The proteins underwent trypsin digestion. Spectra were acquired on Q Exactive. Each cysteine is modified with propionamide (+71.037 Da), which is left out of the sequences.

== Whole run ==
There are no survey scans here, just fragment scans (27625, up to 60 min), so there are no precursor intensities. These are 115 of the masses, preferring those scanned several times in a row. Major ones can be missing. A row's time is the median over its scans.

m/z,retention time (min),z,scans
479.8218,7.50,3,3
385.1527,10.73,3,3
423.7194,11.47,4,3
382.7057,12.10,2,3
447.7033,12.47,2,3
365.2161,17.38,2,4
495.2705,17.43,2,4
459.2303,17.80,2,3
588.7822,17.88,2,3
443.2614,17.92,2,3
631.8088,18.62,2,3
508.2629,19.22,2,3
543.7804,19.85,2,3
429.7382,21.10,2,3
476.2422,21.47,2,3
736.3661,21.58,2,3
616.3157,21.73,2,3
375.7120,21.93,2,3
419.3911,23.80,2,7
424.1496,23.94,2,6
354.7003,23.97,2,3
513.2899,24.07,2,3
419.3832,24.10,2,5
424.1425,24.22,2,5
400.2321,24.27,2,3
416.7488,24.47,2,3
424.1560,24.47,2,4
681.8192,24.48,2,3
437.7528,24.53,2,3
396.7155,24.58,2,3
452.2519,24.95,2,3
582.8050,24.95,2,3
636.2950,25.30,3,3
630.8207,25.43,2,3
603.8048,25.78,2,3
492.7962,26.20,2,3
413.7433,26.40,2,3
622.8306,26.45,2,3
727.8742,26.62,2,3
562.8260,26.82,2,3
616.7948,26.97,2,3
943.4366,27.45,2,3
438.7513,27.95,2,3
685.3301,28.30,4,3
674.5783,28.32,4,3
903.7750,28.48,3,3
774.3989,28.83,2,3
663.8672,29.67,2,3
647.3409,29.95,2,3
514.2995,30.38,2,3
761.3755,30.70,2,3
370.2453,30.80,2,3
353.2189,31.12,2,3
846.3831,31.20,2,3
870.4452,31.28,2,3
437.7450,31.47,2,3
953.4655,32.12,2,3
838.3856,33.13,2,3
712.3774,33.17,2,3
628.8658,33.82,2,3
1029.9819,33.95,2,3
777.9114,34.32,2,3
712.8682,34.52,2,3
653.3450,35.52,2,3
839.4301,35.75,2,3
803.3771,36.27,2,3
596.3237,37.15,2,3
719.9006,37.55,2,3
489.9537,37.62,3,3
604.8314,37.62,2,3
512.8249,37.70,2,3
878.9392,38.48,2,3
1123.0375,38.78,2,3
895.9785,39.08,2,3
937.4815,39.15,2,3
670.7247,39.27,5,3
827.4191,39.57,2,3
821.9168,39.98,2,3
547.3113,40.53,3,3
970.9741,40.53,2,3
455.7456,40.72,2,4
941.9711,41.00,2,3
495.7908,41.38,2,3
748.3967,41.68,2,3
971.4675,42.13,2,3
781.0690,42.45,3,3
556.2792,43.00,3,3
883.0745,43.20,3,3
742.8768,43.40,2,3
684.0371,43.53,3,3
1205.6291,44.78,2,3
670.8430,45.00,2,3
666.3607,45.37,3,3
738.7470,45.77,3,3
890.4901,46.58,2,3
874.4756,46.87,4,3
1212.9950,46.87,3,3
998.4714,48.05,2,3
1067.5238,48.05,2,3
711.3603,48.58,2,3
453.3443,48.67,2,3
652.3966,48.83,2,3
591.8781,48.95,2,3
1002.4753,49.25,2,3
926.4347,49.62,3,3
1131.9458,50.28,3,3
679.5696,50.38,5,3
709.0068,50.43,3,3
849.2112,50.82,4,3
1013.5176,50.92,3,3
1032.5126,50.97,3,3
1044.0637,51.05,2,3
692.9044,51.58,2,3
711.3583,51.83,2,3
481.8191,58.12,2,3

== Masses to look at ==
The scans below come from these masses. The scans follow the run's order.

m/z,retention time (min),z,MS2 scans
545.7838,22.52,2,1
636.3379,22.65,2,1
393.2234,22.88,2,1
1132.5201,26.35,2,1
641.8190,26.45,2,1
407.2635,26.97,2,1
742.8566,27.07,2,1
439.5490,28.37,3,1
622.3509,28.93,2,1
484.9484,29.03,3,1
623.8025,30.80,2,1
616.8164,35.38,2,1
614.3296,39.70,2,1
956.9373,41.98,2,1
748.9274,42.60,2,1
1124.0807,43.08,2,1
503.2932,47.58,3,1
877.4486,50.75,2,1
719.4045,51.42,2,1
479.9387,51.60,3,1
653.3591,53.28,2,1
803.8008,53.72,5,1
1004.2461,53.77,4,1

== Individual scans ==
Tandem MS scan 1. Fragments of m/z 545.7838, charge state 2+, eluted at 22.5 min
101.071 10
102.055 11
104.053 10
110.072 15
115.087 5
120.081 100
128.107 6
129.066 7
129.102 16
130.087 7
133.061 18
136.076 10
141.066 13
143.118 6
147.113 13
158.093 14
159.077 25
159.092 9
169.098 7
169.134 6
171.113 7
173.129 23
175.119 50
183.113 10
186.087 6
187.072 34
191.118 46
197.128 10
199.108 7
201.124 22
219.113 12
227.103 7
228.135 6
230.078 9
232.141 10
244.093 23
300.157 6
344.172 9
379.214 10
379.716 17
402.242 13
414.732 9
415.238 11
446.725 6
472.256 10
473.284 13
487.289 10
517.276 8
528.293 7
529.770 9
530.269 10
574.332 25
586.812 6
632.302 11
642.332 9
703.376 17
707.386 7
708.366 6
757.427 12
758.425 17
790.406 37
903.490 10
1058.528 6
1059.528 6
Putative peptide: GELSETAGGLR selected as M+1 - very strong, 99%
Assignments:
ion	m/z
y_1 +R	175.12
y_5	473.28
y_6 +T	574.33
y_7 +E	703.38
y_8 +S	790.41
y_9 +L	903.49
b_2 +GE	187.07
b_3 +L	300.16
y_1-17	158.09
a_2	159.08
AGG internal	186.09
GGL internal	228.14
immonium E	102.06

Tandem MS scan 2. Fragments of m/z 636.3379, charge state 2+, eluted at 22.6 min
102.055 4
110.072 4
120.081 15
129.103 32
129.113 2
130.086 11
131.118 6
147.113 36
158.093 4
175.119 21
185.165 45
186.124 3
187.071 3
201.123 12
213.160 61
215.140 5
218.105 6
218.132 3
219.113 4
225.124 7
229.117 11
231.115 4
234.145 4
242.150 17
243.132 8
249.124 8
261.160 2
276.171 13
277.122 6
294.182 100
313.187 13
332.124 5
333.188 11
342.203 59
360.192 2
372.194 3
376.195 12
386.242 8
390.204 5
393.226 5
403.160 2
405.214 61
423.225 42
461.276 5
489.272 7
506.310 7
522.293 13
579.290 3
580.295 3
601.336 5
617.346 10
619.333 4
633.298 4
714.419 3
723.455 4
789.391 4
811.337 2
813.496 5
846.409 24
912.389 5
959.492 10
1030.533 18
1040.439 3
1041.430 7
Putative peptide: IQAIGGVNADGTR - very strong, 99%
Assignments:
ion	m/z
y_1 +R	175.12
y_2 +T	276.17
y_3 +G	333.19
y_6 +NAD	633.30
y_8 +GV	789.39
y_9 +G	846.41
y_10 +I	959.49
y_11 +A	1030.53
b_2 +IQ	242.15
b_3 +A	313.19
y_1-17	158.09
b_2-17	225.12
immonium R	129.11

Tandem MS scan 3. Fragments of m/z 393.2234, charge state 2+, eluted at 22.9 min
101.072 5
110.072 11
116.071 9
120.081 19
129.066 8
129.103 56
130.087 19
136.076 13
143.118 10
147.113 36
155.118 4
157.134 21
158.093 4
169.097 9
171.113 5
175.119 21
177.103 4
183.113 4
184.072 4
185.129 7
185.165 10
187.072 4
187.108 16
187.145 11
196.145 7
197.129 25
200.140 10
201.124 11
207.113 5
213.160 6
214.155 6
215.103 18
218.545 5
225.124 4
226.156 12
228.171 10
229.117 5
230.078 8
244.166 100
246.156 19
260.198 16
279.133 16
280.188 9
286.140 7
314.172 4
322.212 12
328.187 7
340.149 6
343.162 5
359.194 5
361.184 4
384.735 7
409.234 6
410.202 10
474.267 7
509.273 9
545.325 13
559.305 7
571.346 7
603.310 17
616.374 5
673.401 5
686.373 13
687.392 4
Putative peptide: VDVLDPK - strong, 95%
Assignments:
ion	m/z
y_1 +K	147.11
y_2 +P	244.17
y_3 +D	359.19
y_5 +VL	571.35
y_6 +D	686.37
b_2 +VD	215.10
b_3 +V	314.17
y_1-18	129.10
y_1-17	130.09
y_2-18	226.16
a_2	187.11
DVL internal	328.19

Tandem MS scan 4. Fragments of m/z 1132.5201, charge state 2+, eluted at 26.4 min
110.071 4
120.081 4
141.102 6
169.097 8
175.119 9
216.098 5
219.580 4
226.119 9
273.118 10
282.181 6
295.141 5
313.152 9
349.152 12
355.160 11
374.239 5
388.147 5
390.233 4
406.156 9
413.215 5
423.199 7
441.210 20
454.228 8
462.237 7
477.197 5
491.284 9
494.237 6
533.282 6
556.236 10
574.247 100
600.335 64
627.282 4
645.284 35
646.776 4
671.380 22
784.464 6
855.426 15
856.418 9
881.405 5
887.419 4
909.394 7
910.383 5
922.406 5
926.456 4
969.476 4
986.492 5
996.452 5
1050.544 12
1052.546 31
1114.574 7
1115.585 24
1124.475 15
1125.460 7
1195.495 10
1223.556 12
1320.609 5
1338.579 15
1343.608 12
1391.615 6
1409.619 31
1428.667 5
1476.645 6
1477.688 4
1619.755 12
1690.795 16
Putative peptide: LTPDSEEHSQVDAPIAPAGSGAD - strong, 90%
Assignments:
ion	m/z
y_5	406.16
y_6 +A	477.20
y_7 +P	574.25
y_8 +A	645.28
y_10 +PI	855.43
y_11 +A	926.46
b_8	909.39
b_10 +SQ	1124.48
b_11 +V	1223.56
b_12 +D	1338.58
b_13 +A	1409.62
b_15 +PI	1619.76
b_16 +A	1690.80
y_5-18	388.15
y_7-18	556.24
b_13-18	1391.62
a_8	881.41
AP-28 internal	141.10
AP internal	169.10
SQ internal	216.10
PAG internal	226.12
AGSG internal	273.12
API internal	282.18
PAGS internal	313.15
PAGSGA internal	441.21
immonium H	110.07

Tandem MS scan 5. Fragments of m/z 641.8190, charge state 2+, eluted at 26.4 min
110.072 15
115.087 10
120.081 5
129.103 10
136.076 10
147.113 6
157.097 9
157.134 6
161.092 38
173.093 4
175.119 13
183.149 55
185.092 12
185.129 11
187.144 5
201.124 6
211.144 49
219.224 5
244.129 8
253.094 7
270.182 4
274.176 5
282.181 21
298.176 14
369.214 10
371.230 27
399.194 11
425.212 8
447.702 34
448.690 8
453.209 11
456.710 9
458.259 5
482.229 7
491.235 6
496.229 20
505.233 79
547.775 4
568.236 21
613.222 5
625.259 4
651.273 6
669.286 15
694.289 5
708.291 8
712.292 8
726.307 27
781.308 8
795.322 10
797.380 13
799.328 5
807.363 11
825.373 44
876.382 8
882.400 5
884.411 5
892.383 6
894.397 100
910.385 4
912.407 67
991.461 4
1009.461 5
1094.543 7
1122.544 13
Putative peptide: LSDHDTGVSPLAA - very strong, 99%
Assignments:
ion	m/z
y_2 +AA	161.09
y_3 +L	274.18
y_4 +P	371.23
y_5 +S	458.26
b_2 +LS	201.12
b_4 +DH	453.21
b_5 +D	568.24
b_6 +T	669.29
b_7 +G	726.31
b_8 +V	825.37
b_9 +S	912.41
b_9^2	456.71
b_10 +P	1009.46
b_10^2	505.23
b_11 +L	1122.54
b_6-18	651.27
b_7-18	708.29
b_8-18	807.36
b_9-18	894.40
b_9-18^2	447.70
b_10-18^2	496.23
a_4	425.21
a_8	797.38
a_9	884.41
a_11	1094.54
GV-28 internal	129.10
GV internal	157.10
LA-28 internal	157.13
PL-28 internal	183.15
SP internal	185.09
LA internal	185.13
PL internal	211.14
GVS internal	244.13
DH internal	253.09
PLA internal	282.18
SPL internal	298.18
SPLA internal	369.21
immonium H	110.07

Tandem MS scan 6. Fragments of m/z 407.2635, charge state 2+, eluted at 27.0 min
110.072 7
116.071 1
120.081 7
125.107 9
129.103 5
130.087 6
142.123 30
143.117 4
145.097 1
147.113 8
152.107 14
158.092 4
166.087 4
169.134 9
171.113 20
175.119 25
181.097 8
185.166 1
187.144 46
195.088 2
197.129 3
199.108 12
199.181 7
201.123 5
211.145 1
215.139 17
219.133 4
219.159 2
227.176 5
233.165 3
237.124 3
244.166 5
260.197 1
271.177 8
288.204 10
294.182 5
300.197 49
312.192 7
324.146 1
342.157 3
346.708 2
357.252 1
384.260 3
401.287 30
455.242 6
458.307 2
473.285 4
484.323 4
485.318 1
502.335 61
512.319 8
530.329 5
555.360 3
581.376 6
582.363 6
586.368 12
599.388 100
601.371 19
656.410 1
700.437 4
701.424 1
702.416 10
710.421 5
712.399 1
Putative peptide: LTPTILR - strong, 95%
Assignments:
ion	m/z
y_1 +R	175.12
y_2 +L	288.20
y_3 +I	401.29
y_4 +T	502.34
y_5 +P	599.39
y_5^2	300.20
y_6 +T	700.44
b_2 +LT	215.14
b_3 +P	312.19
y_1-17	158.09
y_2-17	271.18
y_3-17	384.26
y_4-18	484.32
y_5-18	581.38
y_5-17	582.36
b_2-18	197.13
b_3-18	294.18
a_2	187.14
TP-28 internal	171.11
TP-18 internal	181.10
TP internal	199.11
IL-28 internal	199.18
IL internal	227.18

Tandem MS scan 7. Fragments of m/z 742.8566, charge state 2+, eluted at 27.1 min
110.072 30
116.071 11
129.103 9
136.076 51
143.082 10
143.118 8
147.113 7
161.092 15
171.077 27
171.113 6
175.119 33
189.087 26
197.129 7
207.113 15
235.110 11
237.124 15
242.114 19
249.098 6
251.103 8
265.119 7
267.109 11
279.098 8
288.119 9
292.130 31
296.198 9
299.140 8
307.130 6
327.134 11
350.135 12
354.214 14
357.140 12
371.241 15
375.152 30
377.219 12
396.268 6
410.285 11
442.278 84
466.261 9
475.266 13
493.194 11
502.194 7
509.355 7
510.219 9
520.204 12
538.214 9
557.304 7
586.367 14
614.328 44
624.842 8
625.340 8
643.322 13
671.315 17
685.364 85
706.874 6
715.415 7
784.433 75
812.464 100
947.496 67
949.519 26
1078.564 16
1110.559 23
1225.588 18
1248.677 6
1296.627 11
Putative peptide: STADYYVAGDAPVR - very strong, 99%
Assignments:
ion	m/z
y_1 +R	175.12
y_3 +PV	371.24
y_4 +A	442.28
y_5 +D	557.30
y_6 +G	614.33
y_7 +A	685.36
y_8 +V	784.43
y_9 +Y	947.50
y_10 +Y	1110.56
y_11 +D	1225.59
y_12 +A	1296.63
b_2 +ST	189.09
b_4 +AD	375.15
b_5 +Y	538.21
y_3-17	354.21
b_2-18	171.08
b_3-18	242.11
b_4-18	357.14
b_5-18	520.20
a_2	161.09
a_5	510.22
VA-28 internal	143.12
VA internal	171.11
PV internal	197.13
DY-28 internal	251.10
DY internal	279.10
TAD internal	288.12
YY-28 internal	299.14
YY internal	327.13
ADY internal	350.14
immonium Y	136.08
Looks chimeric with: AYGIEHPEAGVALR, 2+, precursor 741.89. Ions: b_2 235.11, b_3 292.13, y_6 586.37, b_6 671.32, y_7 715.42, y_8 812.46, y_9 949.52, y_10 1078.56, y_12 1248.68

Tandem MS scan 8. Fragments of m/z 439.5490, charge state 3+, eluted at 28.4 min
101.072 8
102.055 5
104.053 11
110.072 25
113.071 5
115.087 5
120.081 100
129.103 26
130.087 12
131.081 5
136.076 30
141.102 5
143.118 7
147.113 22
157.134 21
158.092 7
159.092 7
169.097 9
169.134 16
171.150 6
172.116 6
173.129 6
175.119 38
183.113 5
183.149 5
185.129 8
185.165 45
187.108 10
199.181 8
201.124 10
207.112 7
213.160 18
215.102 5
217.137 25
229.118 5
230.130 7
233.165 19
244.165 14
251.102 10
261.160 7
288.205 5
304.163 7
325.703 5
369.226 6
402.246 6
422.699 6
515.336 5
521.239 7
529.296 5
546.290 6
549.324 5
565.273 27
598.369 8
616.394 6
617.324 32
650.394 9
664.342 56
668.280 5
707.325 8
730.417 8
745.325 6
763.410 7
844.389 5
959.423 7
Putative peptide: IMIDVSHMNEK - strong, 90%
Assignments:
ion	m/z
y_1 +K	147.11
y_4 +MNE	521.24
y_6 +SH	745.33
y_7 +V	844.39
y_7^2	422.70
y_8 +D	959.42
y_1-18	129.10
y_1-17	130.09
a_2	217.14
immonium E	102.06
immonium M	104.05
immonium H	110.07

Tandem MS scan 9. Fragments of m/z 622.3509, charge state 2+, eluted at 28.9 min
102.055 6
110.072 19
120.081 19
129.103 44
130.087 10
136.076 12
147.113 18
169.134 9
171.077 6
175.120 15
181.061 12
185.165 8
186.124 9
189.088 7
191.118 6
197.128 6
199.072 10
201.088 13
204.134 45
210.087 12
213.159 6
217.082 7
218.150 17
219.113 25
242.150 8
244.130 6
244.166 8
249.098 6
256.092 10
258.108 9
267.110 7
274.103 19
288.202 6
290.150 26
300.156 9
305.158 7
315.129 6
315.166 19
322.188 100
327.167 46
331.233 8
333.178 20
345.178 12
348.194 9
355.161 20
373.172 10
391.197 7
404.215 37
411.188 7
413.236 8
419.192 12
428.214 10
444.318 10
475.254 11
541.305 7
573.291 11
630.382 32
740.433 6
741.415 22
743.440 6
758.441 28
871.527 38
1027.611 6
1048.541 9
Putative peptide: ESGVIQGELIAK - very strong, 99%
Assignments:
ion	m/z
y_1 +K	147.11
y_2 +A	218.15
y_3 +I	331.23
y_4 +L	444.32
y_6 +GE	630.38
y_7 +Q	758.44
y_8 +I	871.53
y_10 +GV	1027.61
b_2 +ES	217.08
b_3 +G	274.10
b_4 +V	373.17
y_1-18	129.10
y_1-17	130.09
y_7-18	740.43
y_7-17	741.42
b_2-18	199.07
b_3-18	256.09
b_4-18	355.16
a_1	102.06
a_2	189.09
a_4	345.18
SGV internal	244.13
GEL internal	300.16
QGE internal	315.13
IQGE internal	428.21

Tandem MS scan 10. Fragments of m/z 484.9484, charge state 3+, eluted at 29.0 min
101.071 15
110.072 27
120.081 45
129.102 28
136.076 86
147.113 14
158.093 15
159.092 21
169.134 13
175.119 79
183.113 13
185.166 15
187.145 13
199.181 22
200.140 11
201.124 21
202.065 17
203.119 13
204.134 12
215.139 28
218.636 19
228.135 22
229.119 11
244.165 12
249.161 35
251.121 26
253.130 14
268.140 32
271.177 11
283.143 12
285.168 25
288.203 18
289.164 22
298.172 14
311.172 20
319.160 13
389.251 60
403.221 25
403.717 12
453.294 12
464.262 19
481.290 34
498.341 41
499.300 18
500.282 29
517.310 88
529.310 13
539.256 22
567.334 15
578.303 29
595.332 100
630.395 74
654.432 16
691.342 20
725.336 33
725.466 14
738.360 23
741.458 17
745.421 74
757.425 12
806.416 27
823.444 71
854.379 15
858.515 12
Putative peptide: QRPVNLDLQTIR - very strong, 99%
Assignments:
ion	m/z
y_1 +R	175.12
y_2 +I	288.20
y_3 +T	389.25
y_4 +Q	517.31
y_5 +L	630.40
y_6 +D	745.42
b_2 +QR	285.17
b_4 +PV	481.29
b_5 +N	595.33
b_5^2	298.17
b_7 +LD	823.44
y_1-17	158.09
y_2-17	271.18
y_4-18	499.30
y_4-17	500.28
b_2-17	268.14
b_4-17	464.26
b_5-17	578.30
b_5-18^2	289.16
b_7-17	806.42
b_7-18^2	403.22
a_1	101.07
a_4	453.29
a_5	567.33
TI-28 internal	187.15
NL-28 internal	200.14
LD-28 internal	201.12
TI internal	215.14
NL internal	228.14
LD internal	229.12
PVN internal	311.17

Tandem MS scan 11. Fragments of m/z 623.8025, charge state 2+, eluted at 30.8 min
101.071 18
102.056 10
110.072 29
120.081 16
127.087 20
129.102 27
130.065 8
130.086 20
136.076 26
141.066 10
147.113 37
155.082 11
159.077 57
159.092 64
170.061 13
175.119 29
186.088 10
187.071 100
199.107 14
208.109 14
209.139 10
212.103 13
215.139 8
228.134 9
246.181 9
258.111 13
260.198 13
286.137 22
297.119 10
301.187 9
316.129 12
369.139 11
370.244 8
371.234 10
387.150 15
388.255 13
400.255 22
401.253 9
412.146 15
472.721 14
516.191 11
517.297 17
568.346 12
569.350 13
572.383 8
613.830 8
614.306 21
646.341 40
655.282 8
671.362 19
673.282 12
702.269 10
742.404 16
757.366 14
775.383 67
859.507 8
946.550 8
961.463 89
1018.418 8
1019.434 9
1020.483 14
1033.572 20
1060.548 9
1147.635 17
Putative peptide: DAVWEEEQIK - very strong, 99%
Assignments:
ion	m/z
y_1 +K	147.11
y_2 +I	260.20
y_3 +Q	388.26
y_4 +E	517.30
y_5 +E	646.34
y_6 +E	775.38
y_7 +W	961.46
b_2 +DA	187.07
b_3 +V	286.14
y_1-18	129.10
y_1-17	130.09
y_3-18	370.24
y_6-18	757.37
y_7-17^2	472.72
a_2	159.08
WE internal	316.13
EEQ-18 internal	369.14
EEQ internal	387.15
EEEQ internal	516.19
immonium Q	101.07
immonium E	102.06
immonium W	159.09

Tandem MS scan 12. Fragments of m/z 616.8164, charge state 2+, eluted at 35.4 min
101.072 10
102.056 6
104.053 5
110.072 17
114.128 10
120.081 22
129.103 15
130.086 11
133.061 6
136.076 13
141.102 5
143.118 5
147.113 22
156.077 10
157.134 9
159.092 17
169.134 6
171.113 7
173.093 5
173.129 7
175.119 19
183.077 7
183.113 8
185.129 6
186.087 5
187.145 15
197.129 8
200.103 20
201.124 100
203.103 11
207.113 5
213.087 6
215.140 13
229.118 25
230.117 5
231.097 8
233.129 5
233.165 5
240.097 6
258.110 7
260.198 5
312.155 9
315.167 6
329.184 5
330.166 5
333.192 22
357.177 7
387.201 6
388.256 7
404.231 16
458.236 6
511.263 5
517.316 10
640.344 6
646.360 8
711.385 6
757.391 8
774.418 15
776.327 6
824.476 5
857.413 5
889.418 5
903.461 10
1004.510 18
Putative peptide: DLTEQELAWK - strong, 90%
Assignments:
ion	m/z
y_1 +K	147.11
y_2 +W	333.19
y_3 +A	404.23
y_4 +L	517.32
y_5 +E	646.36
y_6 +Q	774.42
y_7 +E	903.46
y_8 +T	1004.51
b_2 +DL	229.12
b_3 +T	330.17
y_1-18	129.10
y_1-17	130.09
y_3-17	387.20
y_5-17^2	315.17
y_6-17	757.39
b_3-18	312.16
a_2	201.12
LA-28 internal	157.13
LA internal	185.13
LT-28 internal	187.15
LT-18 internal	197.13
TE-28 internal	203.10
TE-18 internal	213.09
LT internal	215.14
EQ-28 internal	230.12
TE internal	231.10
EQ-18 internal	240.10
EQ internal	258.11
immonium Q	101.07
immonium E	102.06
immonium W	159.09

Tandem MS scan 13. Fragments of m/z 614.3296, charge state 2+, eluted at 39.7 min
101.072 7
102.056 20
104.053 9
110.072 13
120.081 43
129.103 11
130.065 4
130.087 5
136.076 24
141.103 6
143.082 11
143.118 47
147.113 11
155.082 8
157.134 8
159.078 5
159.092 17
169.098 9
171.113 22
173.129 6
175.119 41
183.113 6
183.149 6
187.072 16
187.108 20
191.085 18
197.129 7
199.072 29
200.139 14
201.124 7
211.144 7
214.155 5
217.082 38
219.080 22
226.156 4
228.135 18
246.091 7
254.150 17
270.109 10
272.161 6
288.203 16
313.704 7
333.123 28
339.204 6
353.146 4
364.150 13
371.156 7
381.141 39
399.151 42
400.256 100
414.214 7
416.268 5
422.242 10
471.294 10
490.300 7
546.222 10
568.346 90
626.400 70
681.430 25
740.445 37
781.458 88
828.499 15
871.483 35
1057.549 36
Putative peptide: GLGEMNPLQLR - very strong, 99%
Assignments:
ion	m/z
y_1 +R	175.12
y_2 +L	288.20
y_5 +PLQ	626.40
y_5^2	313.70
y_6 +N	740.45
y_7 +M	871.48
y_9 +GE	1057.55
b_2 +GL	171.11
b_3 +G	228.14
a_2	143.12
a_3	200.14
PLQ internal	339.20
immonium Q	101.07
immonium E	102.06
immonium M	104.05

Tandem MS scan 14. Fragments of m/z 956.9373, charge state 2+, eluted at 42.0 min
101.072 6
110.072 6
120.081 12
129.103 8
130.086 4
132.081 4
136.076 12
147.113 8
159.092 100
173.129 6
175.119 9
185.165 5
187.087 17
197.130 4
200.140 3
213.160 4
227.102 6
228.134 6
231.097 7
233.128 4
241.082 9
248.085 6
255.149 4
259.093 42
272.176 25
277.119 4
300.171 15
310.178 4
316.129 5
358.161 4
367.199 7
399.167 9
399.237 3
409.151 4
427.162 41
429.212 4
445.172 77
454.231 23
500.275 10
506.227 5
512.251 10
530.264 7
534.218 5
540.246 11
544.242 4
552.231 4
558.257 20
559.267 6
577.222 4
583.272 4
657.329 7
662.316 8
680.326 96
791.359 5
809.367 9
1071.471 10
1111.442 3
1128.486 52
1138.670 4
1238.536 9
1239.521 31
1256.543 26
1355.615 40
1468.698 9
Putative peptide: EEWIVQGDFEPESGYK - very strong, 99%
Assignments:
ion	m/z
y_1 +K	147.11
y_2 +Y	310.18
y_3 +G	367.20
y_4 +S	454.23
y_5 +E	583.27
y_6 +P	680.33
y_7 +E	809.37
y_9 +DF	1071.47
y_10 +G	1128.49
y_11 +Q	1256.54
y_12 +V	1355.62
y_13 +I	1468.70
b_2 +EE	259.09
b_3 +W	445.17
b_4 +I	558.26
b_5 +V	657.33
y_1-18	129.10
y_1-17	130.09
y_6-18	662.32
y_7-18	791.36
y_11-18	1238.54
y_11-17	1239.52
b_2-18	241.08
b_3-18	427.16
b_4-18	540.25
a_2	231.10
a_4	530.26
IV-28 internal	185.17
VQ-28 internal	200.14
IV internal	213.16
EP internal	227.10
VQ internal	228.13
WI-28 internal	272.18
FE internal	277.12
WI internal	300.17
EW internal	316.13
WIV internal	399.24
EWI internal	429.21
PESGY internal	534.22
immonium Q	101.07
immonium F	120.08
immonium Y	136.08
immonium W	159.09

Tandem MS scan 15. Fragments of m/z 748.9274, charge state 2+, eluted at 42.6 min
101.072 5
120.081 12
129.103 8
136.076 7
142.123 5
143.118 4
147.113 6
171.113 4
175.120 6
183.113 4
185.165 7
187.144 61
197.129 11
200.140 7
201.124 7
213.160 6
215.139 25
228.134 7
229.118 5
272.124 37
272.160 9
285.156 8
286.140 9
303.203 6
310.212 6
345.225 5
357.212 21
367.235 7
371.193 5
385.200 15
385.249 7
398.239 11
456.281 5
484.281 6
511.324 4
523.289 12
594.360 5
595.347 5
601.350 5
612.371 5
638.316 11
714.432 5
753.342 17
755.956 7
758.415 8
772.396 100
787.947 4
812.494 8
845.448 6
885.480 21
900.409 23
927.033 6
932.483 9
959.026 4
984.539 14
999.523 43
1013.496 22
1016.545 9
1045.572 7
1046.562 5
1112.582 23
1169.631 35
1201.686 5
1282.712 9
Putative peptide: ITIGLNLPSNELGR - very strong, 99%
Assignments:
ion	m/z
y_1 +R	175.12
y_3 +LG	345.23
y_7	772.40
y_8 +L	885.48
y_9 +N	999.52
y_11 +GL	1169.63
y_12 +I	1282.71
b_2 +IT	215.14
b_4 +IG	385.25
b_6 +LN	612.37
b_2-18	197.13
b_3-18	310.21
b_4-18	367.24
b_6-18	594.36
b_6-17	595.35
a_2	187.14
IG-28 internal	143.12
IG internal	171.11
LN-28 internal	200.14
LN internal	228.13
TIG internal	272.16
GLN internal	285.16
IGLN internal	398.24

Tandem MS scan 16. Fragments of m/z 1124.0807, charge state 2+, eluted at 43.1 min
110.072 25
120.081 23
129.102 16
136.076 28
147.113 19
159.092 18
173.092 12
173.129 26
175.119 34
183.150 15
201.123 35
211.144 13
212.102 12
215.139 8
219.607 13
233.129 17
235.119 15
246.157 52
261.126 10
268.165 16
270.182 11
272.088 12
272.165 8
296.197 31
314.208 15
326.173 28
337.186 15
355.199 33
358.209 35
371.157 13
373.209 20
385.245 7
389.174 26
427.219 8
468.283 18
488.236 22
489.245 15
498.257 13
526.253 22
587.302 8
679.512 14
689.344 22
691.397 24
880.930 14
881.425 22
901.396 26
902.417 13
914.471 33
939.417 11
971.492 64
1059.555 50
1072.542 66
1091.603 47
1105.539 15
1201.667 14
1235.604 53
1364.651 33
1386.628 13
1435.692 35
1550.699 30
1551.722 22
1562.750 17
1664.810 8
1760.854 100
Putative peptide: no reliable match

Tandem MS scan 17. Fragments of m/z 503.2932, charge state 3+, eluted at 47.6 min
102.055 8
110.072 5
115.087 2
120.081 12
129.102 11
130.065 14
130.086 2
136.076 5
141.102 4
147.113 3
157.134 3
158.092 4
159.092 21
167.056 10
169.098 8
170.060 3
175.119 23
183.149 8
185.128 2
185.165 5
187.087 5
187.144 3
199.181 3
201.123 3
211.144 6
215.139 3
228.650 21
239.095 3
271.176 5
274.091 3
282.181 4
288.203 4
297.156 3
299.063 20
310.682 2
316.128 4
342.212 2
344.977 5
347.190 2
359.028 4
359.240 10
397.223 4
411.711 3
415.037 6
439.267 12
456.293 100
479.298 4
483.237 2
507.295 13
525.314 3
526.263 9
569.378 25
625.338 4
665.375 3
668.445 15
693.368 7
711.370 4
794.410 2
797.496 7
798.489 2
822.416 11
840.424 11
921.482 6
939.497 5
Putative peptide: EGKPIWEVLPALR - very strong, 99%
Assignments:
ion	m/z
y_1 +R	175.12
y_2 +L	288.20
y_3 +A	359.24
y_4 +P	456.29
y_4^2	228.65
y_5 +L	569.38
y_6 +V	668.45
y_7 +E	797.50
b_7	840.42
b_8 +V	939.50
y_1-17	158.09
y_2-17	271.18
y_3-17	342.21
y_4-17	439.27
b_3-18	297.16
b_5-18	507.30
b_6-18	693.37
b_6-18^2	347.19
b_7-18	822.42
b_7-18^2	411.71
b_8-18	921.48
a_1	102.06
PA-28 internal	141.10
AL-28 internal	157.13
PA internal	169.10
PI-28 internal	183.15
AL internal	185.13
PI internal	211.14
LPA internal	282.18
WE internal	316.13
PIW internal	397.22
PIWE internal	526.26
PIWEV internal	625.34
immonium W	159.09

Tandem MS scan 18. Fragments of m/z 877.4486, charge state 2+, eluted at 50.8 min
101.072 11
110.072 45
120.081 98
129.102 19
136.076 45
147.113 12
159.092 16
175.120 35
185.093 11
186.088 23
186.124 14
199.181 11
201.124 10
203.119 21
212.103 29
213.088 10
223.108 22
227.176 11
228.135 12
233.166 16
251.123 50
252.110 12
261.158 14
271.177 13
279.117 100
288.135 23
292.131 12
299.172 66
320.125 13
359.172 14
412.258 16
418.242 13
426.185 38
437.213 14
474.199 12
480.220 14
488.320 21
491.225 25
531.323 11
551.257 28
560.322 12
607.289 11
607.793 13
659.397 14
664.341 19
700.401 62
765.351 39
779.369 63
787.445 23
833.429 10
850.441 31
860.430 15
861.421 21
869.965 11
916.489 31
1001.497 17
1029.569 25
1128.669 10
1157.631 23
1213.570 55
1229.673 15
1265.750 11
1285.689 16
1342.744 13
Putative peptide: ASFYQQLEQQLAATR - very strong, 99%
Assignments:
ion	m/z
y_1 +R	175.12
y_4 +AAT	418.24
y_5 +L	531.32
y_7 +QQ	787.45
y_8 +E	916.49
y_9 +L	1029.57
y_10 +Q	1157.63
y_11 +Q	1285.69
b_3-18	288.14
immonium Q	101.07
immonium F	120.08
immonium Y	136.08

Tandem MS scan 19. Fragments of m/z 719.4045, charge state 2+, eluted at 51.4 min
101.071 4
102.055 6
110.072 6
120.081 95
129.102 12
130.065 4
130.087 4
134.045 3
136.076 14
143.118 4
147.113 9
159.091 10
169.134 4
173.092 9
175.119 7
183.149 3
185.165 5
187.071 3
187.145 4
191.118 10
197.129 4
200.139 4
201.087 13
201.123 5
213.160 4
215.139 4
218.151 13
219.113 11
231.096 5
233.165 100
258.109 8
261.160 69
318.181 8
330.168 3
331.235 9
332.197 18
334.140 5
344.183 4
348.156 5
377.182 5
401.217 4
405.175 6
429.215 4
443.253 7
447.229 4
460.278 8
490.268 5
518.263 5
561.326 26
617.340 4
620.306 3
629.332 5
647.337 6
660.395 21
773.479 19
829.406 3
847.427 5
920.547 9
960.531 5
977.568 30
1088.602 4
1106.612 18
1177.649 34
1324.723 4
Putative peptide: LFAEGFLVTEIAK - very strong, 99%
Assignments:
ion	m/z
y_1 +K	147.11
y_2 +A	218.15
y_3 +I	331.24
y_4 +E	460.28
y_5 +T	561.33
y_6 +V	660.40
y_7 +L	773.48
y_8 +F	920.55
y_9 +G	977.57
y_10 +E	1106.61
y_11 +A	1177.65
y_12 +F	1324.72
b_2 +LF	261.16
b_3 +A	332.20
b_5 +EG	518.26
y_1-18	129.10
y_1-17	130.09
y_2-18	200.14
y_2-17	201.12
y_4-17	443.25
y_10-18	1088.60
a_2	233.17
a_5	490.27
AE-28 internal	173.09
LV-28 internal	185.17
EG internal	187.07
FA-28 internal	191.12
AE internal	201.09
LV internal	213.16
FA internal	219.11
TE internal	231.10
AEG internal	258.11
GFL internal	318.18
VTE internal	330.17
EGF internal	334.14
TEI internal	344.18
FAE internal	348.16
FAEG internal	405.18
EGFL internal	447.23
immonium E	102.06
immonium F	120.08

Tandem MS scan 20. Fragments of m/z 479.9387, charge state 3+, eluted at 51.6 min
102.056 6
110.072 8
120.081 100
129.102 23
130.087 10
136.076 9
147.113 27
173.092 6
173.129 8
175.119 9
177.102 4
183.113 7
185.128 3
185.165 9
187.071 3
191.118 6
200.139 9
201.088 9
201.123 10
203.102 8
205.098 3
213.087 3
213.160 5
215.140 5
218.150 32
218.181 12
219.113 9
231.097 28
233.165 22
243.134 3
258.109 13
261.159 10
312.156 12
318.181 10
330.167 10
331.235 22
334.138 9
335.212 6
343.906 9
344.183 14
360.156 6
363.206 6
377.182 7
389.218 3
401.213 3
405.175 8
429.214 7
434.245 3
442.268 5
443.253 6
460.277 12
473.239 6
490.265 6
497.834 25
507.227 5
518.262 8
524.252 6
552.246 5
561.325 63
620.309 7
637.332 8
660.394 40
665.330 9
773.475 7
The same neutral mass as scan 19, at another charge and at about the same time. Recurring here: scan 19's b_5, y_1, y_2, y_3, y_4, y_5, y_6 and y_7.
Putative peptide: LFAEGFLVTEIAK - very strong, 99%
Assignments:
ion	m/z
y_1 +K	147.11
y_2 +A	218.15
y_3 +I	331.24
y_4 +E	460.28
y_5 +T	561.33
y_6 +V	660.39
y_7 +L	773.48
b_2 +LF	261.16
b_5 +AEG	518.26
b_6 +F	665.33
y_1-18	129.10
y_1-17	130.09
y_2-18	200.14
y_2-17	201.12
y_4-18	442.27
y_4-17	443.25
a_2	233.17
a_5	490.27
a_6	637.33
AE-28 internal	173.09
GF-28 internal	177.10
IA internal	185.13
LV-28 internal	185.17
EG internal	187.07
FA-28 internal	191.12
AE internal	201.09
TE-28 internal	203.10
GF internal	205.10
TE-18 internal	213.09
LV internal	213.16
EI-28 internal	215.14
FA internal	219.11
TE internal	231.10
EI internal	243.13
AEG internal	258.11
VTE-18 internal	312.16
GFL internal	318.18
VTE internal	330.17
EGF internal	334.14
TEI internal	344.18
FAEG internal	405.18
immonium E	102.06
immonium F	120.08

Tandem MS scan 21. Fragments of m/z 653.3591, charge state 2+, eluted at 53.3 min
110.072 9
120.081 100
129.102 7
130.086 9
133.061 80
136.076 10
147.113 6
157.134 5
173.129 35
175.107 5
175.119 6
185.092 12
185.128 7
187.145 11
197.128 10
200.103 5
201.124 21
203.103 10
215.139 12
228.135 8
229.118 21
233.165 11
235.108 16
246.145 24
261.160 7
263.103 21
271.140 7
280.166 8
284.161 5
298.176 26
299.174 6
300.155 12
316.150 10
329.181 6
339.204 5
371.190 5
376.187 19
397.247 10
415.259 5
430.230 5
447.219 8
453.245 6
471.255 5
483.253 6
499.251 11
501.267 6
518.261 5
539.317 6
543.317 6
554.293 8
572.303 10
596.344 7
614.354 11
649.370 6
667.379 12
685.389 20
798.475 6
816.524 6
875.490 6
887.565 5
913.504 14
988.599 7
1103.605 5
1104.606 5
Putative peptide: ITTVQAAIDFIN - very strong, 99%
Assignments:
ion	m/z
y_1 +N	133.06
y_2 +I	246.15
b_2 +IT	215.14
b_4 +TV	415.26
b_5 +Q	543.32
b_6 +A	614.35
b_7 +A	685.39
b_8 +I	798.48
b_9 +D	913.50
y_2-18	228.14
y_2-17	229.12
y_3-17	376.19
b_2-18	197.13
b_3-18	298.18
b_4-18	397.25
b_6-18	596.34
b_7-18	667.38
a_2	187.15
AI-28 internal	157.13
TV-28 internal	173.13
TT-28 internal	175.11
TT-18 internal	185.09
AI internal	185.13
QA internal	200.10
TV internal	201.12
TT internal	203.10
FI-28 internal	233.17
DF-28 internal	235.11
FI internal	261.16
DF internal	263.10
QAA internal	271.14
VQA internal	299.17
AID internal	300.16
TVQ internal	329.18
TTVQ internal	430.23
immonium F	120.08

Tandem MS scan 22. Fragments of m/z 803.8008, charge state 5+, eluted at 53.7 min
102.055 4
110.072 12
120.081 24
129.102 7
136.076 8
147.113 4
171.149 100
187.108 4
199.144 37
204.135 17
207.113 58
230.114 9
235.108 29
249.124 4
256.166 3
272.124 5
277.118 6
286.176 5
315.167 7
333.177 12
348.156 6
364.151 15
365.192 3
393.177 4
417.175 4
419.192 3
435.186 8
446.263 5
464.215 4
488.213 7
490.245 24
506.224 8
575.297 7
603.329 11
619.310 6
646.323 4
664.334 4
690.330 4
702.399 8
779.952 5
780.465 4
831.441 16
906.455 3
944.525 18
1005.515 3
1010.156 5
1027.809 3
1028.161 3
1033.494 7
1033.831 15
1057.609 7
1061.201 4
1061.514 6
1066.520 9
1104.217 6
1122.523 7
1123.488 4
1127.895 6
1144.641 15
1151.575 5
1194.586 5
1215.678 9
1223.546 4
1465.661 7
Putative peptide: VVSFEAALVAYADREHAELLNHINQTGNFNDEIEGK selected as M+1 - strong, 85%
Assignments:
ion	m/z
y_1 +K	147.11
y_2 +G	204.14
y_3 +E	333.18
y_4 +I	446.26
y_5 +E	575.30
y_6 +D	690.33
y_10	1122.52
y_11 +T	1223.55
y_13 +NQ	1465.66
y_27^3	1033.49
y_28^3 +V	1066.52
y_29^3 +L	1104.22
y_30^3 +A	1127.90
y_31^3 +A	1151.58
y_32^3 +E	1194.59
b_2 +VV	199.14
b_3 +S	286.18
y_1-18	129.10
y_2-17	187.11
y_3-18	315.17
b_17-18^2	906.46
a_2	171.15
SF-28 internal	207.11
QT internal	230.11
SF internal	235.11
FE-28 internal	249.12
AAL internal	256.17
EAA internal	272.12
FE internal	277.12
FEA internal	348.16
SFE internal	364.15
LNH internal	365.19
FEAA internal	419.19
SFEA internal	435.19
immonium E	102.06
immonium H	110.07
immonium F	120.08
immonium Y	136.08
y_27^3+i	1033.83

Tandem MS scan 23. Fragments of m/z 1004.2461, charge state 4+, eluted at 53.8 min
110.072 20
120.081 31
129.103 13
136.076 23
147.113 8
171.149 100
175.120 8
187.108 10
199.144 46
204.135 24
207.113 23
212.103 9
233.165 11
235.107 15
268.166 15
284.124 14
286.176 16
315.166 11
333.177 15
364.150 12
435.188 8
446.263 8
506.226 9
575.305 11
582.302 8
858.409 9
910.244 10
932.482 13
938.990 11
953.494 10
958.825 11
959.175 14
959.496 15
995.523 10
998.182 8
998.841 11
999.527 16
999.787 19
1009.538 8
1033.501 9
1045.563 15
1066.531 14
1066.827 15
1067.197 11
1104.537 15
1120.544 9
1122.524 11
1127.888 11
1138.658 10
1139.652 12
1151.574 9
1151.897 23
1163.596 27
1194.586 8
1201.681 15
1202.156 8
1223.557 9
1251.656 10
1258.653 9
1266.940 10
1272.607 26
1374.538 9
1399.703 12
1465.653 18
Putative peptide: VVSFEAALVAYADREHAELLNHINQTGNFNDEIEGK - strong, 90%
Assignments:
ion	m/z
y_1 +K	147.11
y_2 +G	204.14
y_3 +E	333.18
y_4 +I	446.26
y_5 +E	575.31
y_10	1122.52
y_11 +T	1223.56
y_13 +NQ	1465.65
y_15^2 +HI	858.41
y_27^3	1033.50
y_28^3 +V	1066.53
y_30^3 +AL	1127.89
y_31^3 +A	1151.57
y_32^3 +E	1194.59
y_34^3 +SF	1272.61
b_2 +VV	199.14
b_3 +S	286.18
y_1-18	129.10
y_2-17	187.11
y_3-18	315.17
b_3-18	268.17
a_2	171.15
SF-28 internal	207.11
SF internal	235.11
SFE internal	364.15
SFEA internal	435.19
immonium H	110.07
immonium F	120.08
immonium Y	136.08

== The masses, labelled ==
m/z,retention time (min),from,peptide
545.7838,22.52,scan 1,GELSETAGGLR selected as M+1
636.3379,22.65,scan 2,IQAIGGVNADGTR
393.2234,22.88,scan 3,VDVLDPK
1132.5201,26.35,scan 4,LTPDSEEHSQVDAPIAPAGSGAD
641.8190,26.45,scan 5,LSDHDTGVSPLAA
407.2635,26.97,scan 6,LTPTILR
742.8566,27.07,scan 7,STADYYVAGDAPVR
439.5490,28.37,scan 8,IMIDVSHMNEK
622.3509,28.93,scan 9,ESGVIQGELIAK
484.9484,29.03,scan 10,QRPVNLDLQTIR
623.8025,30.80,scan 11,DAVWEEEQIK
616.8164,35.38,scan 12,DLTEQELAWK
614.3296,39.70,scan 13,GLGEMNPLQLR
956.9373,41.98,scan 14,EEWIVQGDFEPESGYK
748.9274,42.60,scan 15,ITIGLNLPSNELGR
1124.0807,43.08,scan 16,unlabelled
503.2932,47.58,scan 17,EGKPIWEVLPALR
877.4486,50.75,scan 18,ASFYQQLEQQLAATR
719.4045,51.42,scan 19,LFAEGFLVTEIAK
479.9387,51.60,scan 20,LFAEGFLVTEIAK
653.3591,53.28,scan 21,ITTVQAAIDFIN
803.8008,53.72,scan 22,VVSFEAALVAYADREHAELLNHINQTGNFNDEIEGK selected as M+1
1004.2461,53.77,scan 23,VVSFEAALVAYADREHAELLNHINQTGNFNDEIEGK